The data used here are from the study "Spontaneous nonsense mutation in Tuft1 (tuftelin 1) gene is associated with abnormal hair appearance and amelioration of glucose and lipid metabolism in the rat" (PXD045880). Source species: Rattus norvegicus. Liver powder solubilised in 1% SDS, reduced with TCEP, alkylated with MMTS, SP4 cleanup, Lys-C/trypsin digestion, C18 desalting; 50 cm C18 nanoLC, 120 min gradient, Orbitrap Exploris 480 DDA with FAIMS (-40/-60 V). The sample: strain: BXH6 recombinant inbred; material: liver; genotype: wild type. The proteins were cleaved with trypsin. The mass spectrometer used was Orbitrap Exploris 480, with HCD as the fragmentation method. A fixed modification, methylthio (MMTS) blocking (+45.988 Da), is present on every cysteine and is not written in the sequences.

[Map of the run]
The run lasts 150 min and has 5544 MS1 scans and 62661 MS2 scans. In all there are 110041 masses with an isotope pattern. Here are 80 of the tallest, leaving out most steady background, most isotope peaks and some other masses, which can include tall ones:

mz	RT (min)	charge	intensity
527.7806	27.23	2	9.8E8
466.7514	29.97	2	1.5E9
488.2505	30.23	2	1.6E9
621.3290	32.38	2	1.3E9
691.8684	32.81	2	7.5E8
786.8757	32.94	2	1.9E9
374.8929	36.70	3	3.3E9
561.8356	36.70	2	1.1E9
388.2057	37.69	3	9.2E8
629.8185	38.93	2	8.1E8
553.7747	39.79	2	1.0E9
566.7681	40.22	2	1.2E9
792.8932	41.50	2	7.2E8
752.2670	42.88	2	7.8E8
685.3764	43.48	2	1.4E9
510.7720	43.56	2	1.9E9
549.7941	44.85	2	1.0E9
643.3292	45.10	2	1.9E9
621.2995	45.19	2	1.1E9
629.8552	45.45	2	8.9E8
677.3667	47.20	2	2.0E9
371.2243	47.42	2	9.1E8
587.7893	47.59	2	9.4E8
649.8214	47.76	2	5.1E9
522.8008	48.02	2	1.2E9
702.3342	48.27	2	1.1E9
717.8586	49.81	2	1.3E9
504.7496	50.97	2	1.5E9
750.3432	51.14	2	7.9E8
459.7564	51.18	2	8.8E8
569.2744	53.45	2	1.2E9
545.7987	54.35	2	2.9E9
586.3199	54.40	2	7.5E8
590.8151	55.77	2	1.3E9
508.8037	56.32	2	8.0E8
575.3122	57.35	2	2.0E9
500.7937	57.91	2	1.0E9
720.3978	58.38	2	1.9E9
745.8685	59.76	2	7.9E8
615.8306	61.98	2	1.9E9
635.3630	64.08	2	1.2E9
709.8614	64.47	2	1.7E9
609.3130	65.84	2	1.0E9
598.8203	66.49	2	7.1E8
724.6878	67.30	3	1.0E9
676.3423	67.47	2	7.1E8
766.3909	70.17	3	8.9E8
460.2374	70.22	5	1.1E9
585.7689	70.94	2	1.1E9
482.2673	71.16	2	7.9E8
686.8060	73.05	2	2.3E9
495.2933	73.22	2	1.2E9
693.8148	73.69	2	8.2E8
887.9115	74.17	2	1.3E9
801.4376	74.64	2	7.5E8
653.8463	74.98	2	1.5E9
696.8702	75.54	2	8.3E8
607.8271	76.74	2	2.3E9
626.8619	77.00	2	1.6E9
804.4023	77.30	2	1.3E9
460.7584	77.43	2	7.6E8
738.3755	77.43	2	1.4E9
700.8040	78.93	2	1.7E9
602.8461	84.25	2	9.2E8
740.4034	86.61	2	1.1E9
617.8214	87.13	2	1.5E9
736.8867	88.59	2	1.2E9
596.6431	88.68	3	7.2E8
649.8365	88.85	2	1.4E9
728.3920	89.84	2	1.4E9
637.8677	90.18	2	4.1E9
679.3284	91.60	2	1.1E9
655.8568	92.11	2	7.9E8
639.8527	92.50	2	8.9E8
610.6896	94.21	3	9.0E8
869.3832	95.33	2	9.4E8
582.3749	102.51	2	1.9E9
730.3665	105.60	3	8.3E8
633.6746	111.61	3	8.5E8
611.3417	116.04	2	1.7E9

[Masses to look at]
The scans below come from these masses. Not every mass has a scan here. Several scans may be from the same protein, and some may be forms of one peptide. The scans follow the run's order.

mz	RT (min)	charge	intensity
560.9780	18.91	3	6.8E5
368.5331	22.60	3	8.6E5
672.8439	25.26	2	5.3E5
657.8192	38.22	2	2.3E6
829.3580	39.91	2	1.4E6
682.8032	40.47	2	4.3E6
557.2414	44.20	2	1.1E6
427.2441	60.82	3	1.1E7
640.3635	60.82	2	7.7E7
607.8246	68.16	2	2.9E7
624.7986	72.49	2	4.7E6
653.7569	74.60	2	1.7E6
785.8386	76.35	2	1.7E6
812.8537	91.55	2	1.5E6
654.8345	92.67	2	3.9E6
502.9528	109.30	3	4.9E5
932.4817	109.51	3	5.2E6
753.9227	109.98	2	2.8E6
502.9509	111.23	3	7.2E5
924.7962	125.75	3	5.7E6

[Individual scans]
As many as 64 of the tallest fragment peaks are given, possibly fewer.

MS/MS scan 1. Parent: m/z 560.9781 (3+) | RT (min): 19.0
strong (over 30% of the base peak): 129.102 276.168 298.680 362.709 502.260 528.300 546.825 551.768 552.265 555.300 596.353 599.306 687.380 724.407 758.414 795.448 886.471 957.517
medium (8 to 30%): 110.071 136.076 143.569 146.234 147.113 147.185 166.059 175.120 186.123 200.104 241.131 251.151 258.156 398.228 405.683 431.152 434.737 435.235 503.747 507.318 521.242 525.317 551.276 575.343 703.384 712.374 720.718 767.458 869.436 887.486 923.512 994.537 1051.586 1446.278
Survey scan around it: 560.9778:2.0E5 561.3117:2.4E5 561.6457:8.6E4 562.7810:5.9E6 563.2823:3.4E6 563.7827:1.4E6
Fragment annotation:
175.120 → y1
276.168 → y2
502.260 → y4
687.380 → y6
758.414 → y7
886.471 → y8
957.517 → y9
712.374 → y14++
258.156 → b2
525.317 → b5
596.353 → b6
298.680 → b6++
724.407 → b7
362.709 → b7++
795.448 → b8
398.228 → b8++
923.512 → b9
994.537 → b10
703.384 → b14++
869.436 → y8-NH3
434.737 → y8-H2O++
435.235 → y8-NH3++
241.131 → b2-NH3
767.458 → a8
555.300 → precursor-NH3+++
186.123 → int GK
200.104 → int AQ
Top candidate: TRPVAAQAQAGKPETR
Confidence in the match: 99%
Source protein: Treacher Collins Franceschetti syndrome 1, homolog (Predicted), isoform CRA_a (Tcof1_predicted, A6IXE0)

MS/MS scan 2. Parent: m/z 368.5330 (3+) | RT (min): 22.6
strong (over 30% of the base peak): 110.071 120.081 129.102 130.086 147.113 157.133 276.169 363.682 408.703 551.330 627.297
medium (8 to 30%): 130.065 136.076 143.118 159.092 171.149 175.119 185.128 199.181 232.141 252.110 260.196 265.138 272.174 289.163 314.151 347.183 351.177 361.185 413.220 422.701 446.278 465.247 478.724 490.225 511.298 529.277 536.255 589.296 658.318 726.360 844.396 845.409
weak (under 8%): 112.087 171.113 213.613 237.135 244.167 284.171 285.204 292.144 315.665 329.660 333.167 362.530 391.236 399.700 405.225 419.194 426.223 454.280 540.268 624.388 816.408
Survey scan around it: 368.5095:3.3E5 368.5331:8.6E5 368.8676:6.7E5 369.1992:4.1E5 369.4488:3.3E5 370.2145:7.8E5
Fragment annotation:
147.113 → y1
260.196 → y2
446.278 → y3
285.204 → b2
529.277 → b4
265.138 → b4++
658.318 → b5
329.660 → b5++
844.396 → b6
422.701 → b6++
129.102 → y1-H2O
130.086 → y1-NH3
465.247 → y7-H2O++
362.530 → precursor-H2O+++
112.087 → imm R-NH3
159.092 → imm W
Top candidate: RKEDEWIK
Confidence in the match: 99%
Source protein: Ubiquitin carboxyl-terminal hydrolase (Usp14, Q5U2N2)

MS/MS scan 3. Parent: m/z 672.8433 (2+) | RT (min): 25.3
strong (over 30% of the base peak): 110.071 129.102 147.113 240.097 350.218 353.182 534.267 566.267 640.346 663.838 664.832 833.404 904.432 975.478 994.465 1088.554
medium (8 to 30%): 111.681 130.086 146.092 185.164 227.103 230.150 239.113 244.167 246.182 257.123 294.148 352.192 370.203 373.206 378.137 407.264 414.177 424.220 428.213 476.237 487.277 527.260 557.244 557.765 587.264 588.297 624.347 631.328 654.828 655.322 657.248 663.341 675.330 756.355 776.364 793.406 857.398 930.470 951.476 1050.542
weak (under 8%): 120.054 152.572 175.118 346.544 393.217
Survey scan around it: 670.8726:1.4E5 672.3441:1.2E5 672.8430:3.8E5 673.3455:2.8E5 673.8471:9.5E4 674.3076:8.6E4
Fragment annotation:
147.113 → y1
373.206 → y3
588.297 → y6
675.330 → y7
833.404 → y9
904.432 → y10
975.478 → y11
1088.554 → y12
257.123 → b2
370.203 → b3
129.102 → y1-H2O
130.086 → y1-NH3
239.113 → b2-H2O
240.097 → b2-NH3
352.192 → b3-H2O
353.182 → b3-NH3
424.220 → b4-NH3
663.838 → precursor-H2O++
227.103 → int PE
Top candidate: QQLAAGTSAGSPEK
Confidence in the match: 99%
Source protein: Treacher Collins Franceschetti syndrome 1, homolog (Predicted), isoform CRA_a (Tcof1_predicted, A6IXE0)

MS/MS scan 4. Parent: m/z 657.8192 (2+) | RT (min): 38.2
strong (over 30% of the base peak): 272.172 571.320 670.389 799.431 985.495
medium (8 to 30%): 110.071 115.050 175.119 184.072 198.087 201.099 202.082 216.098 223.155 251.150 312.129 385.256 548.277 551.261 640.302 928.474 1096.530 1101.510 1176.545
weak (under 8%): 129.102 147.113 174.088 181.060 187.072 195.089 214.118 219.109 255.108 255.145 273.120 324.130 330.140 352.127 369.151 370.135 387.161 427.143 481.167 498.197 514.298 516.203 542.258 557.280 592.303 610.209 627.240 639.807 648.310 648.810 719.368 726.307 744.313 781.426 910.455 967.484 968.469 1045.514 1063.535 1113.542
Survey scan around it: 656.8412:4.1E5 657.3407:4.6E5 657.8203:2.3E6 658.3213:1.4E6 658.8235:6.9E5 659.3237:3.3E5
Fragment annotation:
175.119 → y1
272.172 → y2
385.256 → y3
514.298 → y4
571.320 → y5
670.389 → y6
799.431 → y7
928.474 → y8
985.495 → y9
557.280 → y10++
115.050 → b2
202.082 → b3
330.140 → b4
387.161 → b5
516.203 → b6
744.313 → b8
255.145 → y2-NH3
781.426 → y7-H2O
910.455 → y8-H2O
967.484 → y9-H2O
968.469 → y9-NH3
1096.530 → y10-NH3
548.277 → y10-H2O++
184.072 → b3-H2O
312.129 → b4-H2O
369.151 → b5-H2O
370.135 → b5-NH3
498.197 → b6-H2O
627.240 → b7-H2O
726.307 → b8-H2O
174.088 → a3
648.810 → precursor-H2O++
187.072 → int GE
198.087 → int SQ-H2O
216.098 → int SQ
255.108 → int GSQ-H2O
273.120 → int GSQ
Top candidate: GGSQGEEVGELPR
Confidence in the match: 99%
Source protein: 2',3'-cyclic-nucleotide 3'-phosphodiesterase (Cnp, P13233)

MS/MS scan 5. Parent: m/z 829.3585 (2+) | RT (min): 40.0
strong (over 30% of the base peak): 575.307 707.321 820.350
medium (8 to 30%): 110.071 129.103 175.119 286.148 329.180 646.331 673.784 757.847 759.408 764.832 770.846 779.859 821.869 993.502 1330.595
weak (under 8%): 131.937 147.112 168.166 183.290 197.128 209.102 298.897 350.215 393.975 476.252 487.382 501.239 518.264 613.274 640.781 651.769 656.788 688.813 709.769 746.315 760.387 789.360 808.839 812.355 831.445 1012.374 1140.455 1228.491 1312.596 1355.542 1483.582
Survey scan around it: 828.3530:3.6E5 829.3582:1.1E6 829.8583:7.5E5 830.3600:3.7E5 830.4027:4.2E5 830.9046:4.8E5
Fragment annotation:
175.119 → y1
518.264 → y4
646.331 → y5
759.408 → y6
993.502 → y8
575.307 → y9++
707.321 → y11++
764.832 → y12++
1012.374 → b8
1140.455 → b9
1355.542 → b11
1483.582 → b12
286.148 → y2-NH3
501.239 → y4-NH3
820.350 → precursor-H2O++
329.180 → int LQS
476.252 → int YALQ
Top candidate: EDCDRYALQSQQR
Confidence in the match: 99%
Source protein: 3-ketoacyl-CoA thiolase, mitochondrial (Acaa2, P13437)

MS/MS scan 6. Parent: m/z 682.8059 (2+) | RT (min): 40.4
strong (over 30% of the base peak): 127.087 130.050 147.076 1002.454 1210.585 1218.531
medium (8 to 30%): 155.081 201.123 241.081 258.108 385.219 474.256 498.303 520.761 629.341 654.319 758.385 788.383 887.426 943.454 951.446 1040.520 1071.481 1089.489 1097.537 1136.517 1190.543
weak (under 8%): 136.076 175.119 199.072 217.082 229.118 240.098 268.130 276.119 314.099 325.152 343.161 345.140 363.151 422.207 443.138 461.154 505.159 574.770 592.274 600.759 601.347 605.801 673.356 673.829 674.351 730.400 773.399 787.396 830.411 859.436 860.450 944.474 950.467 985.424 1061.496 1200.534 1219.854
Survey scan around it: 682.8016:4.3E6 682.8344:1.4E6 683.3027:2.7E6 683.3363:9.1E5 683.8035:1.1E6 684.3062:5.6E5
Fragment annotation:
147.076 → y1
276.119 → y2
363.151 → y3
385.219 → b3
498.303 → b4
629.341 → b5
758.385 → b6
887.426 → b7
1002.454 → b8
1089.489 → b9
1218.531 → b10
130.050 → y1-NH3
258.108 → y2-H2O
345.140 → y3-H2O
461.154 → y4-NH3
985.424 → b8-NH3
1071.481 → b9-H2O
600.759 → b10-H2O++
601.347 → a5
859.436 → a7
1061.496 → a9
199.072 → int SE-H2O
201.123 → int VE-CO
217.082 → int SE
229.118 → int VE
505.159 → int MEED
Top candidate: RVEIMEEDSEQ
Confidence in the match: 99%
Source protein: Ubiquitin carboxyl-terminal hydrolase (Usp14, Q5U2N2)

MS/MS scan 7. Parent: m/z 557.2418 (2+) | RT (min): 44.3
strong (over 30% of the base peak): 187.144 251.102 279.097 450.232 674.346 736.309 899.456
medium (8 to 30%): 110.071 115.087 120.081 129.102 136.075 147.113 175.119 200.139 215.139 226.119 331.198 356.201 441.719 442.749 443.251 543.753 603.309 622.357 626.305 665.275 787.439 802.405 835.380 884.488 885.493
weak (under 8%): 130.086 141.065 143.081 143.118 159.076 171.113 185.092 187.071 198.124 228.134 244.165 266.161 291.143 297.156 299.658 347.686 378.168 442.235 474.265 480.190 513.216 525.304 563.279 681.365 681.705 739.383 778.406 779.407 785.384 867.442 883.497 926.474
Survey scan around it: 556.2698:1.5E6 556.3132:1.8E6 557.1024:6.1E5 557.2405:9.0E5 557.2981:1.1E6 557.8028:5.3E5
Fragment annotation:
147.113 → y1
331.198 → y3
480.190 → y4
665.275 → y7
736.309 → y8
835.380 → y9
279.097 → b2
378.168 → b3
129.102 → y1-H2O
130.086 → y1-NH3
251.102 → a2
228.134 → int VAG
136.075 → imm Y
Top candidate: DYVAGGACPSK
Confidence in the match: 99%
Source protein: Retinol dehydrogenase 13 (Rdh13, A0ABK0LU16)

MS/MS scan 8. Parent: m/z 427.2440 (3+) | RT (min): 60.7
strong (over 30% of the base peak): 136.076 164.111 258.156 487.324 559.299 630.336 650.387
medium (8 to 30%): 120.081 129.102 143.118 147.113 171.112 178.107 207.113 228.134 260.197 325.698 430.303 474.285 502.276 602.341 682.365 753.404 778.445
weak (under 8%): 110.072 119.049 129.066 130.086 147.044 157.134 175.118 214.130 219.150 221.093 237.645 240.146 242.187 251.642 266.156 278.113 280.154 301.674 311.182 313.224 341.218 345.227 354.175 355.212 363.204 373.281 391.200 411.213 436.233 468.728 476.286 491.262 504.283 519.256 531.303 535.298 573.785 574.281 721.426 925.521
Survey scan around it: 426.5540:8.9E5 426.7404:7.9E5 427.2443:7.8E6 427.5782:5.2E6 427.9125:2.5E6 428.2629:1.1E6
Fragment annotation:
147.113 → y1
260.197 → y2
373.281 → y3
430.303 → y4
487.324 → y5
650.387 → y6
325.698 → y6++
721.426 → y7
778.445 → y8
925.521 → y9
258.156 → b2
355.212 → b3
178.107 → b3++
502.276 → b4
251.642 → b4++
559.299 → b5
280.154 → b5++
630.336 → b6
129.102 → y1-H2O
130.086 → y1-NH3
242.187 → y2-H2O
240.146 → b2-H2O
474.285 → a4
531.303 → a5
602.341 → a6
129.066 → int GA
143.118 → int GL-CO
171.112 → int GL
221.093 → int YG
228.134 → int GGL
278.113 → int YGG
341.218 → int GGLL
391.200 → int YGGL
120.081 → imm F
136.076 → imm Y
Top candidate: RTPFGAYGGLLK
Confidence in the match: 99%
Source protein: 3-ketoacyl-CoA thiolase, mitochondrial (Acaa2, P13437)

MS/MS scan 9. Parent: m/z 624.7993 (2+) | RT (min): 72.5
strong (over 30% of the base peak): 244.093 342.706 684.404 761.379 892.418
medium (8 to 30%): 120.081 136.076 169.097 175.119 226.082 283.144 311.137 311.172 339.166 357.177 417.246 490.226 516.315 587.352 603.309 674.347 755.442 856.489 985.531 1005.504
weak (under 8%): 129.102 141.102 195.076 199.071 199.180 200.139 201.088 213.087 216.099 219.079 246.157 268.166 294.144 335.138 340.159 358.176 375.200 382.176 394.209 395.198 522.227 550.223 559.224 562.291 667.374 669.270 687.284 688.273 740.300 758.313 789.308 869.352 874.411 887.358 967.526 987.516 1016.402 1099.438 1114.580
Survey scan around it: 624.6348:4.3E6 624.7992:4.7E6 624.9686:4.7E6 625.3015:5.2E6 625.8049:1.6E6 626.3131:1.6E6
Fragment annotation:
175.119 → y1
246.157 → y2
375.200 → y3
490.226 → y4
603.309 → y5
674.347 → y6
761.379 → y7
892.418 → y8
1005.504 → y9
244.093 → b2
357.177 → b3
358.176 → y3-NH3
226.082 → b2-H2O
339.166 → b3-H2O
216.099 → a2
201.088 → int EA
219.079 → int MS
Top candidate: ENLMSALDEAR
Confidence in the match: 99%
Source protein: Trifunctional purine biosynthetic protein adenosine-3 (Gart, A6JLG8)

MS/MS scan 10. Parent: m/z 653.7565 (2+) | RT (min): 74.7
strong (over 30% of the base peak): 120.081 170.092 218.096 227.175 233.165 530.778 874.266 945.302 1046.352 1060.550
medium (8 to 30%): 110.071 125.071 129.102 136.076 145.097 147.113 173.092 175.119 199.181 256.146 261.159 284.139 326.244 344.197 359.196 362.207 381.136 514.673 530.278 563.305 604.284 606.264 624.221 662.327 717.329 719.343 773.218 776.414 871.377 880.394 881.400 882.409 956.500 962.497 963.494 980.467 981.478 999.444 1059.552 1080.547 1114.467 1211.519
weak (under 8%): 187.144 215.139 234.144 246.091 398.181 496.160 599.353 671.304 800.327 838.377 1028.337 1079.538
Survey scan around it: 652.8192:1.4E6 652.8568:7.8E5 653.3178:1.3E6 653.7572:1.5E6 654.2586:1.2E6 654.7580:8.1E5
Fragment annotation:
175.119 → y1
381.136 → y3
496.160 → y4
624.221 → y5
773.218 → y6
874.266 → y7
945.302 → y8
1046.352 → y9
261.159 → b2
362.207 → b3
1028.337 → y9-H2O
514.673 → y9-H2O++
344.197 → b3-H2O
233.165 → a2
120.081 → imm F
Top candidate: FLTATCQDCGR
Confidence in the match: 99%
Source protein: Serine protease hepsin (Hpn, Q05511)
Likely interfering peptide: NMPWNVDTLSK, 2+, precursor 652.82. Ions: y1 147.113, y2 234.144, b2 246.091, y5 563.305, y7 776.414, y8 962.497, y9 1059.552

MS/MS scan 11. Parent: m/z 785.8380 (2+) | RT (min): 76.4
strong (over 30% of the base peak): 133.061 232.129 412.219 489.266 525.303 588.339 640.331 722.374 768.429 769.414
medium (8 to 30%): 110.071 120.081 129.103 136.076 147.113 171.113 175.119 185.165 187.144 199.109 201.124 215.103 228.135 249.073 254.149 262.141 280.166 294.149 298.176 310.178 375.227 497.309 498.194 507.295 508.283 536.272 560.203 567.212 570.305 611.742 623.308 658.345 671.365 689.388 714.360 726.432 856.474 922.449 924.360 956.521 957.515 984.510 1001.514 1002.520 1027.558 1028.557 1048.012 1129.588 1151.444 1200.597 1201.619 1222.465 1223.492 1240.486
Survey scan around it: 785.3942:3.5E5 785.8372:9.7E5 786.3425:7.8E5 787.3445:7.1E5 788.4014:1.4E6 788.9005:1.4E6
Fragment annotation:
133.061 → y1
232.129 → y2
489.266 → y5
1240.486 → b14
215.103 → y2-NH3
560.203 → b7-H2O
1151.444 → b13-H2O
1222.465 → b14-H2O
Top candidate: GSGACGVNTMASSAVVN
Confidence in the match: 90%
Source protein: Cathepsin F (Ctsf, Q499S6)

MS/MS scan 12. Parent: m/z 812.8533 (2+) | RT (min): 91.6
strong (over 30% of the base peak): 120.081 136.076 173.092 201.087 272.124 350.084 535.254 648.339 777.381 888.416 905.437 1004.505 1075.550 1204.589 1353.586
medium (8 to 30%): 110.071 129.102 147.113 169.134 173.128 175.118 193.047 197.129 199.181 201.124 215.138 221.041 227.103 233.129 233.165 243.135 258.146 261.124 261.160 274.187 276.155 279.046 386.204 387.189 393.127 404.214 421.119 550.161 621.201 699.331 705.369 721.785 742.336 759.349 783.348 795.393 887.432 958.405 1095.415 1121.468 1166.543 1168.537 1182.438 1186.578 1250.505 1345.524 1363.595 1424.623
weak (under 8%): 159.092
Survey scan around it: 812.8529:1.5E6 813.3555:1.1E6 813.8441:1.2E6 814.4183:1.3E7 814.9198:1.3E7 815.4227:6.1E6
Fragment annotation:
147.113 → y1
276.155 → y2
404.214 → y3
535.254 → y4
648.339 → y5
777.381 → y6
905.437 → y7
1004.505 → y8
1075.550 → y9
1204.589 → y10
1353.586 → y11
1424.623 → y12
201.087 → b2
272.124 → b3
421.119 → b4
550.161 → b5
621.201 → b6
129.102 → y1-H2O
258.146 → y2-H2O
386.204 → y3-H2O
387.189 → y3-NH3
887.432 → y7-H2O
888.416 → y7-NH3
1186.578 → y10-H2O
173.092 → a2
393.127 → a4
193.047 → int AC-CO
215.138 → int EI-CO
221.041 → int AC
243.135 → int EI
279.046 → int CE
350.084 → int EAC
Top candidate: AEACEAVQEIMQEK
Confidence in the match: 99%
Source protein: Trifunctional purine biosynthetic protein adenosine-3 (Gart, A6JLG8)

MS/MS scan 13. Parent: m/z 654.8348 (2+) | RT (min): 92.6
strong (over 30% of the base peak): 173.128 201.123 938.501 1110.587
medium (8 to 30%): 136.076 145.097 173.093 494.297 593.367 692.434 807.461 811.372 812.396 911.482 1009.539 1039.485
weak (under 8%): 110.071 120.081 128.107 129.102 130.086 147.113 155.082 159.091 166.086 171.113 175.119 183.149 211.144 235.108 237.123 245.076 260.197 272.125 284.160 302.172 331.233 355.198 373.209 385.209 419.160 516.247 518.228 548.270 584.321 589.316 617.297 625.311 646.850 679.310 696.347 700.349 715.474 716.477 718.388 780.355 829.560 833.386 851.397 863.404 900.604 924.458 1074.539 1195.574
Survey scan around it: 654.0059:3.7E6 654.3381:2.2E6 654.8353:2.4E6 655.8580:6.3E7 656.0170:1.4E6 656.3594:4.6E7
Fragment annotation:
175.119 → y1
625.311 → y4
696.347 → y5
811.372 → y6
924.458 → y7
1039.485 → y8
1195.574 → y10
171.113 → b2
385.209 → b4
136.076 → imm Y
159.091 → imm W
Top candidate: LGVDLDAYTWR
Confidence in the match: 90%
Source protein: Trifunctional purine biosynthetic protein adenosine-3 (Gart, A6JLG8)

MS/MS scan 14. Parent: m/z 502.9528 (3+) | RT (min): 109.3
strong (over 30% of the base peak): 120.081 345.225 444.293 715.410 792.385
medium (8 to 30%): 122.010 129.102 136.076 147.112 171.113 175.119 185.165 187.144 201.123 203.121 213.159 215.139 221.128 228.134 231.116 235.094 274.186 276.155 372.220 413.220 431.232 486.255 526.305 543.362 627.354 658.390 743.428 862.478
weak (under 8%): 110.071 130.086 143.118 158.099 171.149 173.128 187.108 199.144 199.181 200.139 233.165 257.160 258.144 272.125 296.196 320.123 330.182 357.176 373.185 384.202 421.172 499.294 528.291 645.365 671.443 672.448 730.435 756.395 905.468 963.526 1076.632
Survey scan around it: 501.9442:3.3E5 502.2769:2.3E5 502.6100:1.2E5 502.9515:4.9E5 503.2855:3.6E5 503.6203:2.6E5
Fragment annotation:
175.119 → y1
274.186 → y2
345.225 → y3
444.293 → y4
543.362 → y5
658.390 → y6
715.410 → y7
862.478 → y8
963.526 → y9
231.116 → b2
330.182 → b3
431.232 → b4
645.365 → b6
257.160 → y2-NH3
413.220 → b4-H2O
526.305 → b5-H2O
627.354 → b6-H2O
203.121 → a2
143.118 → int VA-CO
171.113 → int VA
171.149 → int VV-CO
173.128 → int VT-CO
187.144 → int TL-CO
199.144 → int VV
201.123 → int VT
215.139 → int TL
272.125 → int GDV
320.123 → int FGD
421.172 → int TFGD
120.081 → imm F
Top candidate: MVVTLTFGDVVAVR
Confidence in the match: 99%
Source protein: Fatty acid-binding protein, brain (Fabp7, P55051)

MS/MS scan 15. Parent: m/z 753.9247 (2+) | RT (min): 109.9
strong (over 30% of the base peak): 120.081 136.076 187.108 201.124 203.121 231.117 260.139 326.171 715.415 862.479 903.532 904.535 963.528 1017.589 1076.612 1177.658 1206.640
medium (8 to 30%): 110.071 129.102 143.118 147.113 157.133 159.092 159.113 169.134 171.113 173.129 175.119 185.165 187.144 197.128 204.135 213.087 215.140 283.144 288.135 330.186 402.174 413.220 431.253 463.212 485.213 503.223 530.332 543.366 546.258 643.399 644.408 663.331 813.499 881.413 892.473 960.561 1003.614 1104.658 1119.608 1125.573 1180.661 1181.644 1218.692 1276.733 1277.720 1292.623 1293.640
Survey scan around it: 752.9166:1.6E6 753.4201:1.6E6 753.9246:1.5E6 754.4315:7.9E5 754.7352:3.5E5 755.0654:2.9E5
Same neutral mass as scan 14, at another charge. Shared peaks include scan 14's b2, b3, y1, y5, y7, y8 and y9.
Fragment annotation:
175.119 → y1
543.366 → y5
715.415 → y7
862.479 → y8
963.528 → y9
1076.612 → y10
1177.658 → y11
1276.733 → y12
231.117 → b2
330.186 → b3
413.220 → b4-H2O
203.121 → a2
120.081 → imm F
Top candidate: MVVTLTFGDVVAVR
Confidence in the match: 99%
Source protein: Fatty acid-binding protein, brain (Fabp7, P55051)

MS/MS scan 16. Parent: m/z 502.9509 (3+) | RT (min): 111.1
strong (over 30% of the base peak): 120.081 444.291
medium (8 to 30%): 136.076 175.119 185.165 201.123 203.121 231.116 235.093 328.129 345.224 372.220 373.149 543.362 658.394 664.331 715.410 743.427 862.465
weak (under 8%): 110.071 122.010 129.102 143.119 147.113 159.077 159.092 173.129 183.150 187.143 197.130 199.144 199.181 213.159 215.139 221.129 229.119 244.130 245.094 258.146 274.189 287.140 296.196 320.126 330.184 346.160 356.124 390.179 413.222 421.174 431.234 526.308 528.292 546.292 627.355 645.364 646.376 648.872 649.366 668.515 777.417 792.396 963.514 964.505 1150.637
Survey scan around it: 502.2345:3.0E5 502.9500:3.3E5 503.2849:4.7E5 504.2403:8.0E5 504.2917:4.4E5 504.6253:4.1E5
The same neutral mass as scan 15, at another charge. The peaks in common include scan 15's b2, b3, y1, y5 and y7.
Fragment annotation:
175.119 → y1
274.189 → y2
345.224 → y3
444.291 → y4
543.362 → y5
658.394 → y6
715.410 → y7
231.116 → b2
330.184 → b3
431.234 → b4
645.364 → b6
413.222 → b4-H2O
526.308 → b5-H2O
627.355 → b6-H2O
203.121 → a2
173.129 → int VT-CO
187.143 → int TL-CO
197.130 → int TL-H2O
199.144 → int VV
201.123 → int VT
215.139 → int TL
320.126 → int FGD
421.174 → int TFGD
120.081 → imm F
Top candidate: MVVTLTFGDVVAVR
Confidence in the match: 99%
Source protein: Fatty acid-binding protein, brain (Fabp7, P55051)

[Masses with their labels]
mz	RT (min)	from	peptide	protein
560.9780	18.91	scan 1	TRPVAAQAQAGKPETR	Treacher Collins Franceschetti syndrome 1, homolog (Predicted), isoform CRA_a (A6IXE0)
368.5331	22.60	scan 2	RKEDEWIK	Usp14
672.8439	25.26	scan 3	QQLAAGTSAGSPEK	Treacher Collins Franceschetti syndrome 1, homolog (Predicted), isoform CRA_a (A6IXE0)
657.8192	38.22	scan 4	GGSQGEEVGELPR	Cnp
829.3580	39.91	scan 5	EDCDRYALQSQQR	Acaa2
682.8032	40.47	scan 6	RVEIMEEDSEQ	Usp14
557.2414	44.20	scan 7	DYVAGGACPSK	Rdh13
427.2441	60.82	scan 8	RTPFGAYGGLLK	Acaa2
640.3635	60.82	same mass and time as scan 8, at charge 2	RTPFGAYGGLLK	Acaa2
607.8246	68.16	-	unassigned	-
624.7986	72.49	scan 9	ENLMSALDEAR	Gart
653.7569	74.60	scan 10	FLTATCQDCGR	Hpn
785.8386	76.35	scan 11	GSGACGVNTMASSAVVN	Ctsf
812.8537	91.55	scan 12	AEACEAVQEIMQEK	Gart
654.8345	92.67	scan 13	LGVDLDAYTWR	Gart
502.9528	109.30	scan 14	MVVTLTFGDVVAVR	Fabp7
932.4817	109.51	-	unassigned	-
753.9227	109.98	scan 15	MVVTLTFGDVVAVR	Fabp7
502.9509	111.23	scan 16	MVVTLTFGDVVAVR	Fabp7
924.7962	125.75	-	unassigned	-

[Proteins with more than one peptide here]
- Scans 1 and 3: 2 peptides of Treacher Collins Franceschetti syndrome 1, homolog (Predicted), isoform CRA_a (Tcof1_predicted, A6IXE0). These scans cover residues 382-397 and 1244-1257 of its 1395 residues.
- Scans 2 and 6: 2 peptides of Ubiquitin carboxyl-terminal hydrolase (Usp14, Q5U2N2). These scans cover residues 441-448 and 483-493 of its 493 residues.
- Scans 5 and 8: 2 peptides of 3-ketoacyl-CoA thiolase, mitochondrial (Acaa2, P13437). These scans cover residues 14-25 and 177-189 of its 397 residues.
- Scans 9, 12 and 13: 3 peptides of Trifunctional purine biosynthetic protein adenosine-3 (Gart, A6JLG8). These scans cover residues 165-178, 394-404 and 698-708 of its 1010 residues.